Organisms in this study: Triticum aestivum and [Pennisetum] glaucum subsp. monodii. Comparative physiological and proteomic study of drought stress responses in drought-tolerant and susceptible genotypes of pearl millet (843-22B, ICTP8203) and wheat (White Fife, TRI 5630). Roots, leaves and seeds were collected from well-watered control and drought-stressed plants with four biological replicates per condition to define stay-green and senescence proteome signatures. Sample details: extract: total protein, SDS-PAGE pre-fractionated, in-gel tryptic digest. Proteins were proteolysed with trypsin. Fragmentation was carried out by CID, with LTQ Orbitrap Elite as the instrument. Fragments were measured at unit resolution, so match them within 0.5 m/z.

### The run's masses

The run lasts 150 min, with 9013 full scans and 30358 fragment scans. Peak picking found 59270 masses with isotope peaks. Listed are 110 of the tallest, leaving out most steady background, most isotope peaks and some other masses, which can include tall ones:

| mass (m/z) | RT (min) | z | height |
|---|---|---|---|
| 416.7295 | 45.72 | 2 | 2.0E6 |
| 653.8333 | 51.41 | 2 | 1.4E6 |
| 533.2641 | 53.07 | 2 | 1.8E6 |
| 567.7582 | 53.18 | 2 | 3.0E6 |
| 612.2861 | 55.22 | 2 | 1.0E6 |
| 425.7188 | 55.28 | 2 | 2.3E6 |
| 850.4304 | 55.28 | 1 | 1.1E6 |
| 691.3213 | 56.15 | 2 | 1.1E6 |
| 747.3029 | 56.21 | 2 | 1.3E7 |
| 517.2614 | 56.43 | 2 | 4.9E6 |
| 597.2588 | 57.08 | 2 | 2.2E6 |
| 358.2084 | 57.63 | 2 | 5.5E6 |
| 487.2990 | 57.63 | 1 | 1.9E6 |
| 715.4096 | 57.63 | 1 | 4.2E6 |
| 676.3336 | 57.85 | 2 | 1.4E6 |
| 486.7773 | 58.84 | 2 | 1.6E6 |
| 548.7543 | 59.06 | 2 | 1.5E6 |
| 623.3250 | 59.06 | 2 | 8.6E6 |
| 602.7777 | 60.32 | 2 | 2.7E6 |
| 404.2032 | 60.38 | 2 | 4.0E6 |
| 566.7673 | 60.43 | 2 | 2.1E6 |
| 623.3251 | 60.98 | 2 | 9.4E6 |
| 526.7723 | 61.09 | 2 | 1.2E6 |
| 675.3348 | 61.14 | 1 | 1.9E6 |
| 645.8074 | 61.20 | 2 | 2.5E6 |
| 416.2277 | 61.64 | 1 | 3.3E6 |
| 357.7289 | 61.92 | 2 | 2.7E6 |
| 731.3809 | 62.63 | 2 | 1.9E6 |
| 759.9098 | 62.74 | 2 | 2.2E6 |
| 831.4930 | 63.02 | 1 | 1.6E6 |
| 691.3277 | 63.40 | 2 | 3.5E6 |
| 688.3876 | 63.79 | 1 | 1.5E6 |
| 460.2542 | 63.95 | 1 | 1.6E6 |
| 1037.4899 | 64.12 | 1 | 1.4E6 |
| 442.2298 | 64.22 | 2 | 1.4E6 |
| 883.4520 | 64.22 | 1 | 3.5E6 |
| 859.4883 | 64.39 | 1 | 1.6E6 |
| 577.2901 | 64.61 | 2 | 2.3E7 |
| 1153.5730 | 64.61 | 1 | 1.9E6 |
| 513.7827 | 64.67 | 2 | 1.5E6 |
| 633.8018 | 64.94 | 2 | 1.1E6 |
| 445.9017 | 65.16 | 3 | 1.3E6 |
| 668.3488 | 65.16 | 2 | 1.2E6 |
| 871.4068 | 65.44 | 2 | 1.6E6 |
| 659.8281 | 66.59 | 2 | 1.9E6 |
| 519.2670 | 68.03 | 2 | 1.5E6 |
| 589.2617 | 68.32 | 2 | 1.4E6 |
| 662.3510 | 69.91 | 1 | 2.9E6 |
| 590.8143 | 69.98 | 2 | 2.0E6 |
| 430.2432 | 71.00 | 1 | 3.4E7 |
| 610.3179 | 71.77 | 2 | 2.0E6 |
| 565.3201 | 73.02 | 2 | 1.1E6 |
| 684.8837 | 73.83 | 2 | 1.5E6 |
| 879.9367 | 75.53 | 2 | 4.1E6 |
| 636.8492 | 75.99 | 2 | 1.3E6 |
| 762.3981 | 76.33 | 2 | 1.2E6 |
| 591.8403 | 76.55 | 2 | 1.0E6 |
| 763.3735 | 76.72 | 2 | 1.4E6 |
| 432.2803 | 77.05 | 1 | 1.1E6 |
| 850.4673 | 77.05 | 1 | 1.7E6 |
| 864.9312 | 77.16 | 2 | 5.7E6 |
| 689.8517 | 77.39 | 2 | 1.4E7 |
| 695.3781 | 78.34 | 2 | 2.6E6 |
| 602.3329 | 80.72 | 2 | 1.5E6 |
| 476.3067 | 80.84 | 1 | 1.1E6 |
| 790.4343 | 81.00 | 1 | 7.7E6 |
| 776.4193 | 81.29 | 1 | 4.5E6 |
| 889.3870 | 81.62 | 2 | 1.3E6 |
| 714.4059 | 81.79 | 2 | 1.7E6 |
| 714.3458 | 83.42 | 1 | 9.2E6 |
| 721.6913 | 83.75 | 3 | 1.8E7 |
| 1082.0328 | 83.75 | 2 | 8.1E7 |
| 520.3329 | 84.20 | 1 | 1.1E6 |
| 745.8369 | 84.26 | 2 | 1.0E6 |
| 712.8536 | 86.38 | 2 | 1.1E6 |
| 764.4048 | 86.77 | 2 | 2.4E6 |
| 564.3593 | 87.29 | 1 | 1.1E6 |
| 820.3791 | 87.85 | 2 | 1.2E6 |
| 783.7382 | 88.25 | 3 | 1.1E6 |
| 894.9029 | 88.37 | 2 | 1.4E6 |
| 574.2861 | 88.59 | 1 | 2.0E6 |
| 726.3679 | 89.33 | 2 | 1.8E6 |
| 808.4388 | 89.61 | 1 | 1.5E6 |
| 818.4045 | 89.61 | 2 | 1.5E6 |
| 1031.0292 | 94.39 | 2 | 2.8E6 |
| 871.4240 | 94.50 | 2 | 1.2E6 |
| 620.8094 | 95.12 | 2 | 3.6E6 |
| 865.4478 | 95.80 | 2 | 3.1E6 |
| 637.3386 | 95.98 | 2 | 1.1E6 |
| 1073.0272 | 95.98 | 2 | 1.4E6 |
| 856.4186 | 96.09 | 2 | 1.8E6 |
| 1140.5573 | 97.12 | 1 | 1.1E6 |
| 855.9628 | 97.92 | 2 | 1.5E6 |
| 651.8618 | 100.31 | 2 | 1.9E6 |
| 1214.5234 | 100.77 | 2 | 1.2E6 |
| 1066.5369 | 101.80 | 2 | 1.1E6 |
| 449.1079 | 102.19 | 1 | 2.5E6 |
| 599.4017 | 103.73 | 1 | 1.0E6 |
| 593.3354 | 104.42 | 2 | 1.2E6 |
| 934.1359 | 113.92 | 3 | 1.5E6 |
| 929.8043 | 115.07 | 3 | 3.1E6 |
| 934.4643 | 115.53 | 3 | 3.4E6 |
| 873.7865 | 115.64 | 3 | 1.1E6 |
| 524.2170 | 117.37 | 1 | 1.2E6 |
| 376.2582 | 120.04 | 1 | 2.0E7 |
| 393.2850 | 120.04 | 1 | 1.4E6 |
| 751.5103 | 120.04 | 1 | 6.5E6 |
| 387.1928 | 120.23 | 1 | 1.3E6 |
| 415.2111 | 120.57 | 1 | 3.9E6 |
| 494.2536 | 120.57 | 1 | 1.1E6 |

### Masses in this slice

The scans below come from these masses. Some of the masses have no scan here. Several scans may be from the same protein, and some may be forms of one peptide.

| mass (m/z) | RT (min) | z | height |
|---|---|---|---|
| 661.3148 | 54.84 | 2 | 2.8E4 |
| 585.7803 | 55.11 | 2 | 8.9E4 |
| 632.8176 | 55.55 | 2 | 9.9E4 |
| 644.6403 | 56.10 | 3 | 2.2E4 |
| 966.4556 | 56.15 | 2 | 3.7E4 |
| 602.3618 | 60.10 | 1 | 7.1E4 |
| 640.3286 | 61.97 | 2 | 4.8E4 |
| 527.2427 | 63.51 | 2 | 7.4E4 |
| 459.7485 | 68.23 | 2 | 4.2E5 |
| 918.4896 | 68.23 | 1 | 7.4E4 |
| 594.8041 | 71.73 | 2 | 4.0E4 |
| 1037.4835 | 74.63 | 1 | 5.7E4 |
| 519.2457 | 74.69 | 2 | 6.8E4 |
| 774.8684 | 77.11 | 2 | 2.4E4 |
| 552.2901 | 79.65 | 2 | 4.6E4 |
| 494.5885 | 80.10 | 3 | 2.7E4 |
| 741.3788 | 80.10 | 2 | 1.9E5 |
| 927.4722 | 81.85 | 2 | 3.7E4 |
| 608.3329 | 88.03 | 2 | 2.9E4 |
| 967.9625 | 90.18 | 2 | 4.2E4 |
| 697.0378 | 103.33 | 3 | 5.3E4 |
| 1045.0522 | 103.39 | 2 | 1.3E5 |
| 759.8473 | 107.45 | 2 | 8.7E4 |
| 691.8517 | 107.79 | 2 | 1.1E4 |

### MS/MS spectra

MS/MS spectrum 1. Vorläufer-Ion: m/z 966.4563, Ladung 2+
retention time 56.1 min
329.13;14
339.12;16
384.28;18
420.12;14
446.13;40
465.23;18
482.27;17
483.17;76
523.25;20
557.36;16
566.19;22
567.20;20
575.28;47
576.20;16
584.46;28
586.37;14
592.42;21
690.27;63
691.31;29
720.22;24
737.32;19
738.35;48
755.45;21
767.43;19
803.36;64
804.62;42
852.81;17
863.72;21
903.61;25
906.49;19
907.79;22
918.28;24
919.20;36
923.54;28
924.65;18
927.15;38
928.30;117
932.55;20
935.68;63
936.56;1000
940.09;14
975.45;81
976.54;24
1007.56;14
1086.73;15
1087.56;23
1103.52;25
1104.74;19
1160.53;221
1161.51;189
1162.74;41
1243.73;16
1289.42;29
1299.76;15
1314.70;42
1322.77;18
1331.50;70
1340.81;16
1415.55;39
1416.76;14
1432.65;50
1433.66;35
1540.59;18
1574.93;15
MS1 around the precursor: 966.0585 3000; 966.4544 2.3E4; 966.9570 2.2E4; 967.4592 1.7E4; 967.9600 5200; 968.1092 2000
Fragment ions: 446.13 = y4 | 483.17 = b5-NH3 | 575.28 = y5 | 576.20 = y5 isotope | 690.27 = y6 | 691.31 = y6 isotope | 755.45 = b7-NH3 | 803.36 = y7 | 918.28 = y8 | 975.45 = y9 | 976.54 = y9 isotope | 1103.52 = y10 | 1160.53 = y11 | 1161.51 = y11 isotope | 1314.70 = y12-NH3 | 1331.50 = y12 | 1415.55 = y13-NH3 | 1432.65 = y13 | 1433.66 = y13 isotope
Interpretation: QTGNVTK(+43.01)GQGDIDESSPR (confidence 0.90)
Protein: Cullin-associated NEDD8-dissociated protein 1 (CAMPLR22A2D_LOCUS319, A0A7H4LAU0, Triticum aestivum)

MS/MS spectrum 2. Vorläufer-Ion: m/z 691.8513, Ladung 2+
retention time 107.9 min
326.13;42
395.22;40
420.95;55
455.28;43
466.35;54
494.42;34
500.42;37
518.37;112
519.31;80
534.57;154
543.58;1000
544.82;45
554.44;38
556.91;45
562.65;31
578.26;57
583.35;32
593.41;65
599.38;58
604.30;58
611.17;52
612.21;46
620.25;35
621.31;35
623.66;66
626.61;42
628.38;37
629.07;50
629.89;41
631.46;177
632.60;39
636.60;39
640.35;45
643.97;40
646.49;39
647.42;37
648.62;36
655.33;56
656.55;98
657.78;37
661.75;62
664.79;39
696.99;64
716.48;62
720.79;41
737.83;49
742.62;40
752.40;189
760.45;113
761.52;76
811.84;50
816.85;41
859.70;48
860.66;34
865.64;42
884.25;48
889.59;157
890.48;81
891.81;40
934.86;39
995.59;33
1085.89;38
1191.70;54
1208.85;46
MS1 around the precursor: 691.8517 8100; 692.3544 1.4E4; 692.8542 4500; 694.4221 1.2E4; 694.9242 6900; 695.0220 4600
Fragment ions: 395.22 = b3 | 466.35 = a4 | 494.42 = b4 | 500.42 = y4-H2O | 518.37 = y4 | 534.57 = y9-H2O²⁺ | 543.58 = y9²⁺ | 631.46 = y5 | 632.60 = y5 isotope | 752.40 = b6 | 760.45 = y6 | 889.59 = y7 | 890.48 = y7 isotope | 1191.70 = b10-NH3
Interpretation: (-17.03)-QWPVEEIETLR (confidence 0.50); alternatively (-17.03)-QWPVEELETLR (confidence 0.50)
Leucine and isoleucine cannot be told apart here.
Protein: Uncharacterized protein (CFC21_106405, A0A9R1ME79, Triticum aestivum)

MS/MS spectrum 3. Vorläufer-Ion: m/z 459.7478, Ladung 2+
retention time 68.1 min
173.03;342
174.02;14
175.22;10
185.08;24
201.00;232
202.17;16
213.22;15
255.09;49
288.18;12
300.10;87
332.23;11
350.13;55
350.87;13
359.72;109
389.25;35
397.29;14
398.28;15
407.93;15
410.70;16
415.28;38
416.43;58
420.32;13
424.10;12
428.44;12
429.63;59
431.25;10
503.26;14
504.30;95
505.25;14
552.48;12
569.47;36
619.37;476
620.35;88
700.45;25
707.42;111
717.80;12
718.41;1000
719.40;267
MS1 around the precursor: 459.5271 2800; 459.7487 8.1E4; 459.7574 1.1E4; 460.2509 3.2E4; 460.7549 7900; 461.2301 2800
Fragment ions: 173.03 = a2 | 201.00 = b2 | 300.10 = b3 | 359.72 = y6²⁺ | 389.25 = y3 | 415.28 = b4 | 416.43 = y7²⁺ | 504.30 = y4 | 505.25 = y4 isotope | 619.37 = y5 | 620.35 = y5 isotope | 700.45 = y6-H2O | 718.41 = y6 | 719.40 = y6 isotope
Interpretation: SLVDDTLR (confidence 0.99)
Protein: Probable voltage-gated potassium channel subunit beta (A0A3B6NXQ9, Triticum aestivum)

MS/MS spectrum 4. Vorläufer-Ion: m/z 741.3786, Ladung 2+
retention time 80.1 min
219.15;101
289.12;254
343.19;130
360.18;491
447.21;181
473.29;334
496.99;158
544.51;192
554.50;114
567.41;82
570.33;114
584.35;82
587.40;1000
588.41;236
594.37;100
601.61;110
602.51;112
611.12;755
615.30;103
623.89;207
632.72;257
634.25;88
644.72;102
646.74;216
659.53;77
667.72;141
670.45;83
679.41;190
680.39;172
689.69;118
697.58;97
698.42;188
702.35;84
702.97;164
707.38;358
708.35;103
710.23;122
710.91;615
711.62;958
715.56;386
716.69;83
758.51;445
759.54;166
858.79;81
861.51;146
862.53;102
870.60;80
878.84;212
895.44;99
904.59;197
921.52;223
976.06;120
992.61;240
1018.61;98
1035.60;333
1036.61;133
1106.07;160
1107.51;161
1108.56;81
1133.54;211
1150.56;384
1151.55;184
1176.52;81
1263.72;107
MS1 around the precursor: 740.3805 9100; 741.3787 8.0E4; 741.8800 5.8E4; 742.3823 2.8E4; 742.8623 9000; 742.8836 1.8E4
Fragment ions: 219.15 = b2 | 289.12 = y2 | 343.19 = y3-NH3 | 360.18 = y3 | 447.21 = b4 | 473.29 = y4 | 570.33 = y5-NH3 | 587.40 = y5 | 588.41 = y5 isotope | 758.51 = y6 | 759.54 = y6 isotope | 895.44 = b7 | 921.52 = y7 | 1035.60 = y8 | 1036.61 = y8 isotope | 1133.54 = y9-NH3 | 1150.56 = y9 | 1151.55 = y9 isotope | 1176.52 = b10-NH3 | 1263.72 = y10
Interpretation: FALDNYK(+43.01)NLANR (confidence 0.85); alternatively something unlisted (confidence 0.15)
Protein: Probable voltage-gated potassium channel subunit beta (A0A3B6NXQ9, Triticum aestivum)

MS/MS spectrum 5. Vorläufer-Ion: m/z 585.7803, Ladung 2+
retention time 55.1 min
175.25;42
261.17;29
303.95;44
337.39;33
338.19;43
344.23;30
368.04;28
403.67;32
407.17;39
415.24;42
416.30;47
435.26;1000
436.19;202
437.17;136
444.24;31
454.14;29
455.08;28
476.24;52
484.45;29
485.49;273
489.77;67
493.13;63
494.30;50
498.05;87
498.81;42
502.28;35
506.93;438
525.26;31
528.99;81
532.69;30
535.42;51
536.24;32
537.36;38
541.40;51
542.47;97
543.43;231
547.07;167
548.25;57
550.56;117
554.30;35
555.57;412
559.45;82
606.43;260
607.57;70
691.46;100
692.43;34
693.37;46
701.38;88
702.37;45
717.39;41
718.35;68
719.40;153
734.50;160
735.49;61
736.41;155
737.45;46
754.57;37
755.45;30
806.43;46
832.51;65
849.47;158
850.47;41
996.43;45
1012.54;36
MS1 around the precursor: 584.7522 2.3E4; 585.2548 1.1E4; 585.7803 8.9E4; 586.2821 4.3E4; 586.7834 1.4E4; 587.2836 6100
Fragment ions: 175.25 = y1 | 338.19 = y2 | 435.26 = y3 | 436.19 = y3 isotope | 506.93 = y7²⁺ | 550.56 = y8²⁺ | 606.43 = y4 | 607.57 = y4 isotope | 717.39 = y5-NH3 | 718.35 = b6-H2O | 719.40 = b6-NH3 | 734.50 = y5 | 735.49 = y5 isotope | 736.41 = b6 | 737.45 = b6 isotope | 832.51 = y6-NH3 | 849.47 = y6 | 850.47 = y6 isotope | 996.43 = b8 | 1012.54 = y7
Interpretation: ASYDQK(+43.01)PYR (confidence 0.90)
Protein: tryptophan synthase (CFC21_110355, A0A9R1NDV8, Triticum aestivum)

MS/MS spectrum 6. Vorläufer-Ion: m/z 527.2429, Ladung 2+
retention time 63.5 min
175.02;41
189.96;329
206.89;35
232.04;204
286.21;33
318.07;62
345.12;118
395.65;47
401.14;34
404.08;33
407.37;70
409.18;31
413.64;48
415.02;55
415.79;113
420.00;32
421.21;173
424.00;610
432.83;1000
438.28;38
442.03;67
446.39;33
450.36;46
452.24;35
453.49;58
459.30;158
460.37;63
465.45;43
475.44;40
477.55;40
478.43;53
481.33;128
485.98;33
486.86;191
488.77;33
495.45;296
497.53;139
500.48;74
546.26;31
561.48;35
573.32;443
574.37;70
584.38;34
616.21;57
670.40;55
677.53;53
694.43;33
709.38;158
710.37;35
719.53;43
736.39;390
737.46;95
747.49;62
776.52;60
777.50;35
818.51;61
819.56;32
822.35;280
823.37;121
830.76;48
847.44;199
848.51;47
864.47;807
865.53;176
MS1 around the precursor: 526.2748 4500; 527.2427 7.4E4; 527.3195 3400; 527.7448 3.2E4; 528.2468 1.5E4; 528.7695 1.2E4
Fragment ions: 175.02 = y1 | 189.96 = b1 | 232.04 = y2 | 318.07 = b2 | 345.12 = y3 | 432.83 = y7²⁺ | 459.30 = y4 | 460.37 = y4 isotope | 481.33 = b3 | 573.32 = y5 | 574.37 = y5 isotope | 709.38 = b5 | 710.37 = b5 isotope | 736.39 = y6 | 737.46 = y6 isotope | 822.35 = b6 | 823.37 = b6 isotope | 847.44 = y7-NH3 | 848.51 = y7-NH3 isotope | 864.47 = y7 | 865.53 = y7 isotope
Interpretation: (+42.01)-M(+15.99)QYNNLGR (confidence 0.99)
Protein: Probable voltage-gated potassium channel subunit beta (A0A3B6NXQ9, Triticum aestivum)

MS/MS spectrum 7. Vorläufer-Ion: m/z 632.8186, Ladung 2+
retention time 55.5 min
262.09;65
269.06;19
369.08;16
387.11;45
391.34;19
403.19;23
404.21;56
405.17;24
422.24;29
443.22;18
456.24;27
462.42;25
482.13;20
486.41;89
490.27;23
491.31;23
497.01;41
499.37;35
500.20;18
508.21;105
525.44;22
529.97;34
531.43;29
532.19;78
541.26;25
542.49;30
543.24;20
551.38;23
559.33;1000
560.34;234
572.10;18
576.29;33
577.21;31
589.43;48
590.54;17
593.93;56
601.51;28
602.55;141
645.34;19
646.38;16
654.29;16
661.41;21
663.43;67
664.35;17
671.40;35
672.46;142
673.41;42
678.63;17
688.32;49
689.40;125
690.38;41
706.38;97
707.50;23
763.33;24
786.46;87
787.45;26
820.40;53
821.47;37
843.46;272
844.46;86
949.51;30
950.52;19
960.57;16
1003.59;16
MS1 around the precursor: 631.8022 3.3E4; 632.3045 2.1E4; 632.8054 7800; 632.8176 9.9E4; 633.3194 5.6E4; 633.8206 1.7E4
Fragment ions: 262.09 = y2 | 404.21 = b3-H2O | 422.24 = b3 | 508.21 = y9²⁺ | 541.26 = y5-H2O | 551.38 = y10²⁺ | 559.33 = y5 | 560.34 = y5 isotope | 576.29 = b5-NH3 | 672.46 = y6 | 673.41 = y6 isotope | 688.32 = b6-H2O | 689.40 = b6-NH3 | 690.38 = b6-NH3 isotope | 706.38 = b6 | 707.50 = b6 isotope | 786.46 = y7 | 787.45 = y7 isotope | 843.46 = y8 | 844.46 = y8 isotope
Interpretation: YSK(+43.01)GNIPAESR (confidence 0.85); alternatively something unlisted (confidence 0.15)
Protein: Probable voltage-gated potassium channel subunit beta (A0A3B6NXQ9, Triticum aestivum)

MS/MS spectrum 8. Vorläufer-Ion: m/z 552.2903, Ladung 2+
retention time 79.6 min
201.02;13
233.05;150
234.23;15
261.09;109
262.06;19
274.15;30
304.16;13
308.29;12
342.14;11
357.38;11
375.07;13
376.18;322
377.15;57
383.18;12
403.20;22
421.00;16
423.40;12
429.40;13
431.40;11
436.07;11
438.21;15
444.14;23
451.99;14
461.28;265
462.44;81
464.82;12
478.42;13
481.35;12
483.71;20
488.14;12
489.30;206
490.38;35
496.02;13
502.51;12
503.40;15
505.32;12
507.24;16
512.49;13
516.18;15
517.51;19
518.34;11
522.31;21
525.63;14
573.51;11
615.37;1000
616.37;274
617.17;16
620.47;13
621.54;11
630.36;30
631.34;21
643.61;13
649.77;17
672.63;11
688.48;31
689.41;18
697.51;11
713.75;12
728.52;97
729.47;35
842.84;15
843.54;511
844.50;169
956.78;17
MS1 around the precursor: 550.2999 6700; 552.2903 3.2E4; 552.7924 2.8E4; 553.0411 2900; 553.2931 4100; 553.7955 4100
Fragment ions: 233.05 = a2 | 261.09 = b2 | 274.15 = y2 | 376.18 = b3 | 377.15 = b3 isotope | 403.20 = y3 | 461.28 = a4 | 489.30 = b4 | 490.38 = b4 isotope | 615.37 = y5 | 616.37 = y5 isotope | 728.52 = y6 | 729.47 = y6 isotope | 843.54 = y7 | 844.50 = y7 isotope
Interpretation: FIDIPDEVR (confidence 0.99)
Protein: tryptophan synthase (CFC21_110355, A0A9R1NDV8, Triticum aestivum)

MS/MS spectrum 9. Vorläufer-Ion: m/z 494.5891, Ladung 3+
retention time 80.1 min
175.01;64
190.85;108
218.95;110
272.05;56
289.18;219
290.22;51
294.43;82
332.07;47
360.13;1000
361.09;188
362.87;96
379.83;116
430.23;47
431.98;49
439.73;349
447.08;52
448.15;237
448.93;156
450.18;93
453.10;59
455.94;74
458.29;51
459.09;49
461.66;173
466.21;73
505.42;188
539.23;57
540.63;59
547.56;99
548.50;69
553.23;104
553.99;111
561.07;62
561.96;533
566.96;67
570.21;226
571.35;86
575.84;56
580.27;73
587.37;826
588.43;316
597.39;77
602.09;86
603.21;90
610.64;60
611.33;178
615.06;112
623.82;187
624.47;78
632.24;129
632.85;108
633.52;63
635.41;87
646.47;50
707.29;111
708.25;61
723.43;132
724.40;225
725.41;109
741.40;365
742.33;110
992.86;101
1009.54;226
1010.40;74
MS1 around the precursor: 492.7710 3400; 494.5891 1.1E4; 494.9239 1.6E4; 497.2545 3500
The same neutral mass as scan 4, in a different charge state and at about the same time. Recurring here: scan 4's y2, y3 and y5.
Fragment ions: 175.01 = y1 | 289.18 = y2 | 294.43 = y5²⁺ | 360.13 = y3 | 361.09 = y3 isotope | 362.87 = b6²⁺ | 379.83 = y6²⁺ | 448.15 = b7²⁺ | 461.66 = y7²⁺ | 505.42 = b8²⁺ | 561.96 = b9²⁺ | 566.96 = y9-H2O²⁺ | 575.84 = y9²⁺ | 587.37 = y5 | 588.43 = y5 isotope | 597.39 = b10²⁺ | 632.24 = y10²⁺ | 707.29 = b6-NH3 | 708.25 = b6-NH3 isotope | 724.40 = b6 | 725.41 = b6 isotope | 741.40 = y6-NH3 | 742.33 = y6-NH3 isotope | 1009.54 = b8 | 1010.40 = b8 isotope
Interpretation: FALDNYK(+43.01)NLANR (confidence 0.90)
Protein: Probable voltage-gated potassium channel subunit beta (A0A3B6NXQ9, Triticum aestivum)

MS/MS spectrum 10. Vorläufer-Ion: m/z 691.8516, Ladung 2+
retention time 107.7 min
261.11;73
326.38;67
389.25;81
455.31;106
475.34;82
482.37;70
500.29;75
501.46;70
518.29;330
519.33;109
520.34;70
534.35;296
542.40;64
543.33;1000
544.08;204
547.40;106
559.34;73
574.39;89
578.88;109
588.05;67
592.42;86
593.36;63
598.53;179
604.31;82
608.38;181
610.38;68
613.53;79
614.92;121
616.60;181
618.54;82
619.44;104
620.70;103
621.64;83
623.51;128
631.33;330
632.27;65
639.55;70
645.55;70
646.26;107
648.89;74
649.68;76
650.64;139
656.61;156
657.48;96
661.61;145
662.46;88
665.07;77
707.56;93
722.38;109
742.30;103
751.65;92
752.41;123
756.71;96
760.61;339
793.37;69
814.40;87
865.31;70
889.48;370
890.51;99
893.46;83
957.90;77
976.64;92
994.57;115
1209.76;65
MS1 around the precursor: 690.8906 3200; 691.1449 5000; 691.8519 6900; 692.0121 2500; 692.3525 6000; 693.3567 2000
Fragment ions: 389.25 = y3 | 500.29 = y4-H2O | 518.29 = y4 | 519.33 = y4 isotope | 543.33 = y9²⁺ | 613.53 = y5-H2O | 623.51 = b5 | 631.33 = y5 | 632.27 = y5 isotope | 752.41 = b6 | 760.61 = y6 | 865.31 = b7 | 889.48 = y7 | 890.51 = y7 isotope | 976.64 = b8-H2O | 994.57 = b8
Interpretation: (-17.03)-QWPVEEIETLR (confidence 0.50); alternatively (-17.03)-QWPVEELETLR (confidence 0.50)
Leucine and isoleucine cannot be told apart here.
Protein: Uncharacterized protein (CFC21_106405, A0A9R1ME79, Triticum aestivum)

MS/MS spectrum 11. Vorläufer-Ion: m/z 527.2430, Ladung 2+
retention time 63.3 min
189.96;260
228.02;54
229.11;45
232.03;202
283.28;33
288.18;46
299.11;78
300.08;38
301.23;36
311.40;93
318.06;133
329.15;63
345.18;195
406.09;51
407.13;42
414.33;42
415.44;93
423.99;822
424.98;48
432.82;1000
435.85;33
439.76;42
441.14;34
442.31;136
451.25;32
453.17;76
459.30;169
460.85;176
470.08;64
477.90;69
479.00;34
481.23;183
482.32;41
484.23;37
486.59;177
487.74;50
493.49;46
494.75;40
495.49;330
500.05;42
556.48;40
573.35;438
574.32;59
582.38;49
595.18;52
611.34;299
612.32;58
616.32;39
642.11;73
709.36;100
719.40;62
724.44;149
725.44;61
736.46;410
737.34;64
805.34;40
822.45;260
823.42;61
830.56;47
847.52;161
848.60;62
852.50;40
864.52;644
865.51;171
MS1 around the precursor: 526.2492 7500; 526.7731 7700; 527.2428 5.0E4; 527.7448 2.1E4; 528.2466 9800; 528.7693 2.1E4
The same precursor as scan 6 and at about the same time. Shared peaks include scan 6's b6, y2, y3, y4, y5, y6, y7 and y7²⁺.
Fragment ions: 189.96 = b1 | 232.03 = y2 | 318.06 = b2 | 345.18 = y3 | 432.82 = y7²⁺ | 442.31 = y4-NH3 | 453.17 = a3 | 459.30 = y4 | 481.23 = b3 | 482.32 = b3 isotope | 573.35 = y5 | 574.32 = y5 isotope | 595.18 = b4 | 709.36 = b5 | 719.40 = y6-NH3 | 736.46 = y6 | 737.34 = y6 isotope | 805.34 = b6-NH3 | 822.45 = b6 | 823.42 = b6 isotope | 847.52 = y7-NH3 | 848.60 = y7-NH3 isotope | 864.52 = y7 | 865.51 = y7 isotope
Interpretation: (+42.01)-M(+15.99)QYNNLGR (confidence 0.99)
Protein: Probable voltage-gated potassium channel subunit beta (A0A3B6NXQ9, Triticum aestivum)

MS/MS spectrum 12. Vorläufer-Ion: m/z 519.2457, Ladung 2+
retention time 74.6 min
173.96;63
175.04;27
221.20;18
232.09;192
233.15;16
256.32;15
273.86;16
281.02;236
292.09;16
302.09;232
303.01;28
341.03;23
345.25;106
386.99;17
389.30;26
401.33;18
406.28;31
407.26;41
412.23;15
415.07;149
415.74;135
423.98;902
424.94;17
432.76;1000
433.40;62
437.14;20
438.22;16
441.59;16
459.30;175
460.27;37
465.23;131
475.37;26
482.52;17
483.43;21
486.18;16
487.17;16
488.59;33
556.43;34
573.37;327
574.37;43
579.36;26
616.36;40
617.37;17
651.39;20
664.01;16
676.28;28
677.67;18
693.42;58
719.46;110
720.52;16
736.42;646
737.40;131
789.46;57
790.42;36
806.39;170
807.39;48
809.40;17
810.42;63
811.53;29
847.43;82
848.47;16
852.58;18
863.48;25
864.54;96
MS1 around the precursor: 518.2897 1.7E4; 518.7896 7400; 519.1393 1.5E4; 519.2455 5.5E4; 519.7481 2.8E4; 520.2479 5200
Compared with scan 6, the neutral mass is about 15.99 Da lighter. The peaks in common include scan 6's y2, y3, y4, y5, y6, y7 and y7²⁺. Shifted by that mass: scan 6's b1 to 173.96, b2 to 302.09, b3 to 465.23, b5 to 693.42, b6 to 806.39.
Fragment ions: 173.96 = b1 | 232.09 = y2 | 302.09 = b2 | 345.25 = y3 | 432.76 = y7²⁺ | 459.30 = y4 | 460.27 = y4 isotope | 465.23 = b3 | 573.37 = y5 | 574.37 = y5 isotope | 579.36 = b4 | 676.28 = b5-NH3 | 693.42 = b5 | 719.46 = y6-NH3 | 720.52 = y6-NH3 isotope | 736.42 = y6 | 737.40 = y6 isotope | 789.46 = b6-NH3 | 790.42 = b6-NH3 isotope | 806.39 = b6 | 807.39 = b6 isotope | 847.43 = y7-NH3 | 848.47 = y7-NH3 isotope | 863.48 = b7 | 864.54 = y7
Interpretation: (+42.01)-MQYNNLGR (confidence 0.99)
Protein: Probable voltage-gated potassium channel subunit beta (A0A3B6NXQ9, Triticum aestivum)

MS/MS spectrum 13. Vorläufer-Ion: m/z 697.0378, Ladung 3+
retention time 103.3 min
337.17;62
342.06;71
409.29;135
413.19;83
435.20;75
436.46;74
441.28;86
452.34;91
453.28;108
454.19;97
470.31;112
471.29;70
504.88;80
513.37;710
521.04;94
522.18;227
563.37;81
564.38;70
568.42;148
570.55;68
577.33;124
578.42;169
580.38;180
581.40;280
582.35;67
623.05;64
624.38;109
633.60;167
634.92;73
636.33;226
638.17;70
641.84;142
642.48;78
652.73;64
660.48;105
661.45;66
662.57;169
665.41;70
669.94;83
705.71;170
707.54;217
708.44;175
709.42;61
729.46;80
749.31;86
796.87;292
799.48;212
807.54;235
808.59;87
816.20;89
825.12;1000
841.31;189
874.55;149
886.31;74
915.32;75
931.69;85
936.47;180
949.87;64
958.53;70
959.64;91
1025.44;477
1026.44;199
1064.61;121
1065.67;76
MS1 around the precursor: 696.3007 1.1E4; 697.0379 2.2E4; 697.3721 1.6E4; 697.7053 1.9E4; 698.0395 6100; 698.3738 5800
Fragment ions: 342.06 = b3 | 409.29 = y3 | 441.28 = b4 | 470.31 = a5 | 513.37 = y8²⁺ | 522.18 = y4 | 577.33 = y9²⁺ or b6-H2O | 581.40 = b11²⁺ | 636.33 = y5 | 641.84 = y10²⁺ | 796.87 = y13²⁺ | 799.48 = y6 | 807.54 = b8 | 808.59 = b8 isotope | 825.12 = y14²⁺ | 841.31 = b15²⁺ | 874.55 = y15²⁺ | 936.47 = b9 | 1025.44 = y8 | 1026.44 = y8 isotope | 1064.61 = b10 | 1065.67 = b10 isotope
Interpretation: LDLVGPIVEQPEYNLFSR (confidence 0.99)
Protein: Probable voltage-gated potassium channel subunit beta (A0A3B6NXQ9, Triticum aestivum)

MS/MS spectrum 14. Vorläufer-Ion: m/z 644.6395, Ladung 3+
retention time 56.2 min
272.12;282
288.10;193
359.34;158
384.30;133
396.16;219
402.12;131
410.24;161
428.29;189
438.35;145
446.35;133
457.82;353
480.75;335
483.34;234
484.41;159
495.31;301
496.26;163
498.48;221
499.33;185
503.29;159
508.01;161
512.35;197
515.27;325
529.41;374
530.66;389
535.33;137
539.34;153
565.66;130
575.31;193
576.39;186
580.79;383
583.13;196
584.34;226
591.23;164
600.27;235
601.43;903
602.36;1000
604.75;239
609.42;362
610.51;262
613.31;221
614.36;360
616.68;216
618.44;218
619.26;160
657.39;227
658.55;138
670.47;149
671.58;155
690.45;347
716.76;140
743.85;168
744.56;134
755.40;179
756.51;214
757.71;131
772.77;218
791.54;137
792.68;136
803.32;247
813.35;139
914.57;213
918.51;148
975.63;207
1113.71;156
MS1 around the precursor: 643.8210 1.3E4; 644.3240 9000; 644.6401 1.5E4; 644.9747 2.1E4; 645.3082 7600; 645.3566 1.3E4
Same neutral mass as scan 1, in a different charge state and at about the same time. Shared peaks include that scan's y4, y5, y6, y7, y8 and y9.
Fragment ions: 272.12 = y2 | 359.34 = y3 | 384.30 = b4-NH3 | 428.29 = y4-H2O | 446.35 = y4 | 483.34 = b5-NH3 | 508.01 = b10²⁺ | 565.66 = b11²⁺ | 575.31 = y5 | 580.79 = y11²⁺ | 584.34 = b6-NH3 | 601.43 = b6 | 602.36 = y17³⁺ | 690.45 = y6 | 743.85 = b14²⁺ | 755.40 = b7-NH3 | 803.32 = y7 | 918.51 = y8 | 975.63 = y9
Interpretation: QTGNVTK(+43.01)GQGDIDESSPR (confidence 0.90)
Protein: Cullin-associated NEDD8-dissociated protein 1 (CAMPLR22A2D_LOCUS319, A0A7H4LAU0, Triticum aestivum)

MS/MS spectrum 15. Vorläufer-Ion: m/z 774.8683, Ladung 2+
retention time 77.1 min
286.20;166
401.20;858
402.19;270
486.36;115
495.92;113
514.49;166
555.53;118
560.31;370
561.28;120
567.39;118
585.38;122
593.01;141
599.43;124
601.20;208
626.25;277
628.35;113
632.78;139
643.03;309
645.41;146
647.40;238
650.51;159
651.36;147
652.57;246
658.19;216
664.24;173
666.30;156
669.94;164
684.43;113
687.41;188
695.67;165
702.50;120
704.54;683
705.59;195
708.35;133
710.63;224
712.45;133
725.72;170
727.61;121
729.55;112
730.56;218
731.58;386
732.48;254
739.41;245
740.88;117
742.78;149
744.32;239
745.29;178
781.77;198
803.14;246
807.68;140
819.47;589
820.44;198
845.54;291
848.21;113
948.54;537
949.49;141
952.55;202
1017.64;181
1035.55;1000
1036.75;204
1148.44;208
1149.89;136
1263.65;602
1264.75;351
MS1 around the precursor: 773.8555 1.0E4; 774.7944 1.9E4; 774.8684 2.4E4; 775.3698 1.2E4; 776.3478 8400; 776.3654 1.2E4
Fragment ions: 286.20 = b2 | 401.20 = b3 | 486.36 = a4 or y4-NH3 | 514.49 = b4 | 560.31 = y5 | 561.28 = y5 isotope | 601.20 = b5 | 647.40 = y6 | 687.41 = y7-NH3 | 702.50 = a6 | 704.54 = y7 | 705.59 = y7 isotope | 712.45 = b6-H2O | 730.56 = b6 | 819.47 = y8 | 820.44 = y8 isotope | 845.54 = b7 | 948.54 = y9 | 949.49 = y9 isotope | 1035.55 = y10 | 1148.44 = y11 | 1263.65 = y12 | 1264.75 = y12 isotope
Interpretation: VWDISEDGSGTLNR (confidence 0.99)
Protein: Anaphase-promoting complex subunit 4 WD40 domain-containing protein (LOC123068316, A0A9R1JRR6, Triticum aestivum)

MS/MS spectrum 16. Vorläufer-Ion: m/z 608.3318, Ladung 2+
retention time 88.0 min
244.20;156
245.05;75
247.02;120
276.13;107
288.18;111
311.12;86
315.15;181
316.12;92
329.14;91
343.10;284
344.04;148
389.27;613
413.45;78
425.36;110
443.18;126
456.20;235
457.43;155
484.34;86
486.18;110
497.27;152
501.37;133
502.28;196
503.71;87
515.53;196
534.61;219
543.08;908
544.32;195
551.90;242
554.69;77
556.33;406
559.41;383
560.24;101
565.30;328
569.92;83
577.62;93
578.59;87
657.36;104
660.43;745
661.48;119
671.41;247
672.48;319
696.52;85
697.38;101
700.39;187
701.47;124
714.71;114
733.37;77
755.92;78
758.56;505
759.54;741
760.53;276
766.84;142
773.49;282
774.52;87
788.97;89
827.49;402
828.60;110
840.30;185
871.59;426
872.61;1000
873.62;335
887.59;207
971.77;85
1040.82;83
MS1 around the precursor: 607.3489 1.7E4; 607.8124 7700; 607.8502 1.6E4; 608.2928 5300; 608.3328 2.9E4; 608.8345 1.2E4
Fragment ions: 276.13 = y2 | 311.12 = b3-H2O | 329.14 = b3 | 389.27 = y3 | 443.18 = b4 | 484.34 = y4-H2O | 502.28 = y4 | 551.90 = y10²⁺ | 556.33 = b5 | 559.41 = y5 | 560.24 = y5 isotope | 657.36 = b6 | 660.43 = y6 | 661.48 = y6 isotope | 697.38 = b7-NH3 | 773.49 = y7 | 774.52 = y7 isotope | 827.49 = b8 | 828.60 = b8 isotope | 887.59 = y8
Interpretation: (+42.01)-ANTNITGILEK (confidence 0.99)
Protein: Cullin-associated NEDD8-dissociated protein 1 (CAMPLR22A2D_LOCUS319, A0A7H4LAU0, Triticum aestivum)

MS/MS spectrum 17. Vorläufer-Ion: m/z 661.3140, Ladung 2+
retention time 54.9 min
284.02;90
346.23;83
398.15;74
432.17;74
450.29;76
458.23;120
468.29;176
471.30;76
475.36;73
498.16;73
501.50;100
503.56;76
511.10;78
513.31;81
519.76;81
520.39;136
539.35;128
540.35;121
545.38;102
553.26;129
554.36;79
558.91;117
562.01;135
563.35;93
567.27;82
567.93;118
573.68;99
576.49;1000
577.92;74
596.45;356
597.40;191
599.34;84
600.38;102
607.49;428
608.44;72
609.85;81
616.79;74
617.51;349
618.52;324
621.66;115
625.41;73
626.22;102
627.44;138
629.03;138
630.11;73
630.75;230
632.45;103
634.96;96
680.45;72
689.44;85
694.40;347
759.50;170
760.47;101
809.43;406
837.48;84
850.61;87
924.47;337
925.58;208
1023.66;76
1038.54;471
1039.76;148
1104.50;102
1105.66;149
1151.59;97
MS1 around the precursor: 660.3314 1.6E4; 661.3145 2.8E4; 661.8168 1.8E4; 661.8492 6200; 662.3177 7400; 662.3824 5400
Fragment ions: 513.31 = b5 | 519.76 = y10²⁺ | 520.39 = y5 | 576.49 = y11²⁺ | 600.38 = a6 | 607.49 = y6 | 608.44 = y6 isotope | 694.40 = y7 | 809.43 = y8 | 924.47 = y9 | 925.58 = y9 isotope | 1038.54 = y10 | 1104.50 = b11 | 1151.59 = y11
Interpretation: GILNDDSSTNSAK (confidence 0.99)
Protein: Cullin-associated NEDD8-dissociated protein 1 (CAMPLR22A2D_LOCUS319, A0A7H4LAU0, Triticum aestivum)

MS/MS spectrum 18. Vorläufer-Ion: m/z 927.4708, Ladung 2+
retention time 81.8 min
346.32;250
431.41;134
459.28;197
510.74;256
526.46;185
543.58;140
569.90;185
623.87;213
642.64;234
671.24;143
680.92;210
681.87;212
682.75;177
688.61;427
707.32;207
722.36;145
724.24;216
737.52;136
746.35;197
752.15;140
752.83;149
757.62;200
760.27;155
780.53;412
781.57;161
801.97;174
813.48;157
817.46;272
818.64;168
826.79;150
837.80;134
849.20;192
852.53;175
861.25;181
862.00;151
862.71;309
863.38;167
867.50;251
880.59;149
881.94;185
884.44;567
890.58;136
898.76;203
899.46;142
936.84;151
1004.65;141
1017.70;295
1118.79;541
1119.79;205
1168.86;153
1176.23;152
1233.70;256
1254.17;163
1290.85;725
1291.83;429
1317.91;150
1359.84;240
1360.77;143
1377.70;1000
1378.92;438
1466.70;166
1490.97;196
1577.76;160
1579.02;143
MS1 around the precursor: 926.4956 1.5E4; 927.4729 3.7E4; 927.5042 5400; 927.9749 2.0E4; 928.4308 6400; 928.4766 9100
Fragment ions: 346.32 = b3-H2O | 459.28 = b4-H2O | 688.61 = y6 | 746.35 = y14²⁺ | 780.53 = y15-H2O²⁺ | 817.46 = y7 | 818.64 = y7 isotope | 1017.70 = y9 | 1118.79 = y10 | 1119.79 = y10 isotope | 1233.70 = y11 | 1290.85 = y12 | 1291.83 = y12 isotope | 1359.84 = y13-H2O | 1360.77 = y13-H2O isotope | 1377.70 = y13 | 1490.97 = y14 | 1577.76 = y15 | 1579.02 = b15
Interpretation: IYSISGDTVTEEAVLEK (confidence 0.99)
Protein: Anaphase-promoting complex subunit 4 WD40 domain-containing protein (LOC123068316, A0A9R1JRR6, Triticum aestivum)

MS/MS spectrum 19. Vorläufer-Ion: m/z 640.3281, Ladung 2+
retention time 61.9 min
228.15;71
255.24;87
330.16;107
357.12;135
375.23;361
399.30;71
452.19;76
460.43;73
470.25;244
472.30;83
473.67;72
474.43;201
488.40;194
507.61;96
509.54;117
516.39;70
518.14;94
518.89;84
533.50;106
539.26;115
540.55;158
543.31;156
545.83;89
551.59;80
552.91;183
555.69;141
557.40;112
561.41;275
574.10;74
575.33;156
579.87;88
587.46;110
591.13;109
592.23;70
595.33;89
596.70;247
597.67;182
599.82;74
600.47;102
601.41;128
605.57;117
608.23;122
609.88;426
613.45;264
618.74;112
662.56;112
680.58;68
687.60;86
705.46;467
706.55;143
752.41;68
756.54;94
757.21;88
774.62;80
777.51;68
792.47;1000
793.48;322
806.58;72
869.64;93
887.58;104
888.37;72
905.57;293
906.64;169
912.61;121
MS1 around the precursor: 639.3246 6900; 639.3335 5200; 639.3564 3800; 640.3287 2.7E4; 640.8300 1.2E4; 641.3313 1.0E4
Fragment ions: 228.15 = b3-H2O | 357.12 = b4-H2O | 375.23 = b4 or y3 | 460.43 = a5 | 470.25 = b5-H2O | 474.43 = y4 | 488.40 = b5 | 557.40 = b6-H2O | 561.41 = y5 | 575.33 = b6 | 601.41 = y6-NH3 | 705.46 = y7 | 706.55 = y7 isotope | 792.47 = y8 | 793.48 = y8 isotope | 806.58 = b9 | 905.57 = y9 | 906.64 = y9 isotope
Interpretation: SASELSSGSVSLR (confidence 0.99)
Protein: MSP domain-containing protein (A0A3B5YWP1, Triticum aestivum)

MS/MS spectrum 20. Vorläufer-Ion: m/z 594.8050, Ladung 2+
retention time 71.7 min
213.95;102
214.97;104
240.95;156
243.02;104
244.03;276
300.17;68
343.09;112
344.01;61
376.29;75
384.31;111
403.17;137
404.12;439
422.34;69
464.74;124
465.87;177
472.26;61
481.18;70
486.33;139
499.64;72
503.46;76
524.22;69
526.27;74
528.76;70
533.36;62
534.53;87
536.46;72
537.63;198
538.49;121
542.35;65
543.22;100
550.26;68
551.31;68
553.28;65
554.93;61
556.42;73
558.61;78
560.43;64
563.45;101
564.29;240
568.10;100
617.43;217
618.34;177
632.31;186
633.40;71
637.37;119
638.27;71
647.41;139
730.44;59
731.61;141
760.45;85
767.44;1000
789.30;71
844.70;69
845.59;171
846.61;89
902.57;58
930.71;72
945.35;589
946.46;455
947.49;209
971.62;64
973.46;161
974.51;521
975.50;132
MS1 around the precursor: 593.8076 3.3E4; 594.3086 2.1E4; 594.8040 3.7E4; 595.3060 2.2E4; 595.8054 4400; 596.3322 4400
Fragment ions: 240.95 = b3-H2O | 244.03 = y2 | 343.09 = y3 | 384.31 = y8²⁺ | 404.12 = b4-H2O | 465.87 = y9²⁺ | 481.18 = y5-H2O | 537.63 = y11²⁺ | 767.44 = y8 | 789.30 = b8 | 945.35 = b10 | 946.46 = b10 isotope
Interpretation: (+43.01)-AGSYPGNVGVPK (confidence 0.85); alternatively something unlisted (confidence 0.15)
Protein: tryptophan synthase (CFC21_110355, A0A9R1NDV8, Triticum aestivum)

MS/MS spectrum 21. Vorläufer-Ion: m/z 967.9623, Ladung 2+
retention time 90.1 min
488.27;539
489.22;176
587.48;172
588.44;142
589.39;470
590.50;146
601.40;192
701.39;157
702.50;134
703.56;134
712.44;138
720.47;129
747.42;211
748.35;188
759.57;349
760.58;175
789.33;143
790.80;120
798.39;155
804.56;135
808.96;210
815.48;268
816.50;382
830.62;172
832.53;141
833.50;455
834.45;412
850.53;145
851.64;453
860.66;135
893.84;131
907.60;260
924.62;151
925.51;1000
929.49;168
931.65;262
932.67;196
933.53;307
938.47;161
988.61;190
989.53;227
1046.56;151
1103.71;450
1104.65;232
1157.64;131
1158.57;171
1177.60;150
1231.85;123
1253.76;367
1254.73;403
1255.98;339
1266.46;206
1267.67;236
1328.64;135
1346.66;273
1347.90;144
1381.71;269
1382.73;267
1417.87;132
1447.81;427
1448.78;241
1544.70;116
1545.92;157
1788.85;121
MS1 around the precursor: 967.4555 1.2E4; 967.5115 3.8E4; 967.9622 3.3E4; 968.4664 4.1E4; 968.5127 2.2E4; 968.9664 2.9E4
Fragment ions: 488.27 = y4 | 489.22 = y4 isotope | 589.39 = y5 | 590.50 = y5 isotope | 702.50 = y6 | 759.57 = y7 | 760.58 = y7 isotope | 830.62 = y8 | 832.53 = b7 | 931.65 = y9 | 932.67 = y9 isotope | 1046.56 = y10 | 1103.71 = y11 | 1104.65 = y11 isotope | 1158.57 = b11-H2O | 1328.64 = b13-H2O | 1346.66 = b13 | 1381.71 = y13 | 1382.73 = y13 isotope | 1447.81 = b14 | 1448.78 = b14 isotope | 1544.70 = b15 or y14 | 1788.85 = b17
Interpretation: GVYAYDYGDTAGLTPLMK (confidence 0.99)
Protein: tryptophan synthase (CFC21_110355, A0A9R1NDV8, Triticum aestivum)

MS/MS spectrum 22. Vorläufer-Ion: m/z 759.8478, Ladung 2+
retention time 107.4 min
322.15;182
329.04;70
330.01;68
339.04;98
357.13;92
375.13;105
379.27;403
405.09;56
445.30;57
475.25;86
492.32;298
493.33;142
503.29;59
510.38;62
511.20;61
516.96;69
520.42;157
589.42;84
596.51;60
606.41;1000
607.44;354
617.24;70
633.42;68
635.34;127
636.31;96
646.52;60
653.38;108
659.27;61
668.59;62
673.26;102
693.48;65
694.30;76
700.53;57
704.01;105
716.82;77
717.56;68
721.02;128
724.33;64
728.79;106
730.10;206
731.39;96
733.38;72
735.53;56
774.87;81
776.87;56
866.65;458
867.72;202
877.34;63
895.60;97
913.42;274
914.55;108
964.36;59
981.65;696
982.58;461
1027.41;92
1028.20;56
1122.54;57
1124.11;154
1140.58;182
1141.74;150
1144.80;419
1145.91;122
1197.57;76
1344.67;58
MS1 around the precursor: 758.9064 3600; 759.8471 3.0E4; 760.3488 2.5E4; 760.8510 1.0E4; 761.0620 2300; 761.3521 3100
Fragment ions: 322.15 = y2 | 357.13 = b4-H2O | 375.13 = b4 | 379.27 = y3 | 475.25 = y4-NH3 | 492.32 = y4 | 510.38 = a5 | 520.42 = b5-H2O | 589.42 = y5-NH3 | 606.41 = y5 | 607.44 = y5 isotope | 635.34 = b6-H2O | 653.38 = b6 | 735.53 = y6-H2O | 866.65 = y7 | 867.72 = y7 isotope | 913.42 = b8 | 914.55 = b8 isotope | 981.65 = y8 | 982.58 = y8 isotope | 1027.41 = b9 | 1122.54 = b10-H2O | 1140.58 = b10 | 1141.74 = b10 isotope | 1144.80 = y9 | 1145.91 = y9 isotope | 1197.57 = b11 | 1344.67 = b12
Interpretation: DDGSYDLFNLGFR (confidence 0.99)
Protein: DUF1618 domain-containing protein (CFC21_074353, A0A9R1HNC0, Triticum aestivum)

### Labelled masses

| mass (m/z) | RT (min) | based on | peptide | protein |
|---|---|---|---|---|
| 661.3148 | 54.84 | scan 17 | GILNDDSSTNSAK | Cullin-associated NEDD8-dissociated protein 1 (A0A7H4LAU0) |
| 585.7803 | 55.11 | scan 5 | ASYDQK(+43.01)PYR | tryptophan synthase (A0A9R1NDV8) |
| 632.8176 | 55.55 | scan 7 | YSK(+43.01)GNIPAESR | Probable voltage-gated potassium channel subunit beta (A0A3B6NXQ9) |
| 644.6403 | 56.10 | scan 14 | QTGNVTK(+43.01)GQGDIDESSPR | Cullin-associated NEDD8-dissociated protein 1 (A0A7H4LAU0) |
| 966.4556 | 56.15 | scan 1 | QTGNVTK(+43.01)GQGDIDESSPR | Cullin-associated NEDD8-dissociated protein 1 (A0A7H4LAU0) |
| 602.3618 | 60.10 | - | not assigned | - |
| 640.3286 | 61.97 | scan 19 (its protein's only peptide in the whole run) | SASELSSGSVSLR | MSP domain-containing protein (A0A3B5YWP1) (rests on one peptide) |
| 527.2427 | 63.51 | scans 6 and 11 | (+42.01)-M(+15.99)QYNNLGR | Probable voltage-gated potassium channel subunit beta (A0A3B6NXQ9) |
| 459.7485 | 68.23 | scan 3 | SLVDDTLR | Probable voltage-gated potassium channel subunit beta (A0A3B6NXQ9) |
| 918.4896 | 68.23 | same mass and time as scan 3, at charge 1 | SLVDDTLR | Probable voltage-gated potassium channel subunit beta (A0A3B6NXQ9) |
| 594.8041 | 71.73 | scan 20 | (+43.01)-AGSYPGNVGVPK | tryptophan synthase (A0A9R1NDV8) |
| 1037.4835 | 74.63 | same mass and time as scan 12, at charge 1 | (+42.01)-MQYNNLGR | Probable voltage-gated potassium channel subunit beta (A0A3B6NXQ9) |
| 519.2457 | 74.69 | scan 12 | (+42.01)-MQYNNLGR | Probable voltage-gated potassium channel subunit beta (A0A3B6NXQ9) |
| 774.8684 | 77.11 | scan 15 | VWDISEDGSGTLNR | Anaphase-promoting complex subunit 4 WD40 domain-containing protein (A0A9R1JRR6) |
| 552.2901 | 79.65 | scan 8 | FIDIPDEVR | tryptophan synthase (A0A9R1NDV8) |
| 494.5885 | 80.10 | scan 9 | FALDNYK(+43.01)NLANR | Probable voltage-gated potassium channel subunit beta (A0A3B6NXQ9) |
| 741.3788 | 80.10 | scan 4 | FALDNYK(+43.01)NLANR | Probable voltage-gated potassium channel subunit beta (A0A3B6NXQ9) |
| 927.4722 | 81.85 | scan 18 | IYSISGDTVTEEAVLEK | Anaphase-promoting complex subunit 4 WD40 domain-containing protein (A0A9R1JRR6) |
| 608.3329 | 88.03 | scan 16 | (+42.01)-ANTNITGILEK | Cullin-associated NEDD8-dissociated protein 1 (A0A7H4LAU0) |
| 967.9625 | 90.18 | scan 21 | GVYAYDYGDTAGLTPLMK | tryptophan synthase (A0A9R1NDV8) |
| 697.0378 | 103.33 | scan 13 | LDLVGPIVEQPEYNLFSR | Probable voltage-gated potassium channel subunit beta (A0A3B6NXQ9) |
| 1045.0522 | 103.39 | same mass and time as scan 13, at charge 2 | LDLVGPIVEQPEYNLFSR | Probable voltage-gated potassium channel subunit beta (A0A3B6NXQ9) |
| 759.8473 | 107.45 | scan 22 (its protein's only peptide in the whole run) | DDGSYDLFNLGFR | DUF1618 domain-containing protein (A0A9R1HNC0) (rests on one peptide) |
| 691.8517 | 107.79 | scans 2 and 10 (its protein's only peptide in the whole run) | (-17.03)-QWPVEEIETLR (I or L uncertain) | Uncharacterized protein (A0A9R1ME79) (rests on one peptide) |

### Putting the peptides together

- Scans 1, 14, 16 and 17: 3 peptides of Cullin-associated NEDD8-dissociated protein 1 (CAMPLR22A2D_LOCUS319, A0A7H4LAU0, Triticum aestivum). These scans cover residues 2-12, 399-416 and 816-828 of its 1222 residues.
- Scans 3, 4, 6, 7, 9, 11, 12 and 13: 5 peptides of Probable voltage-gated potassium channel subunit beta (A0A3B6NXQ9, Triticum aestivum). These scans cover residues 52-59, 220-237 and 270-300 of its 379 residues.
- Scans 5, 8, 20 and 21: 4 peptides of tryptophan synthase (CFC21_110355, A0A9R1NDV8, Triticum aestivum). These scans cover residues 46-57, 105-113, 204-212 and 345-362 of its 493 residues.
- Scans 15 and 18: 2 peptides of Anaphase-promoting complex subunit 4 WD40 domain-containing protein (LOC123068316, A0A9R1JRR6, Triticum aestivum). These scans cover residues 259-272 and 474-490 of its 610 residues.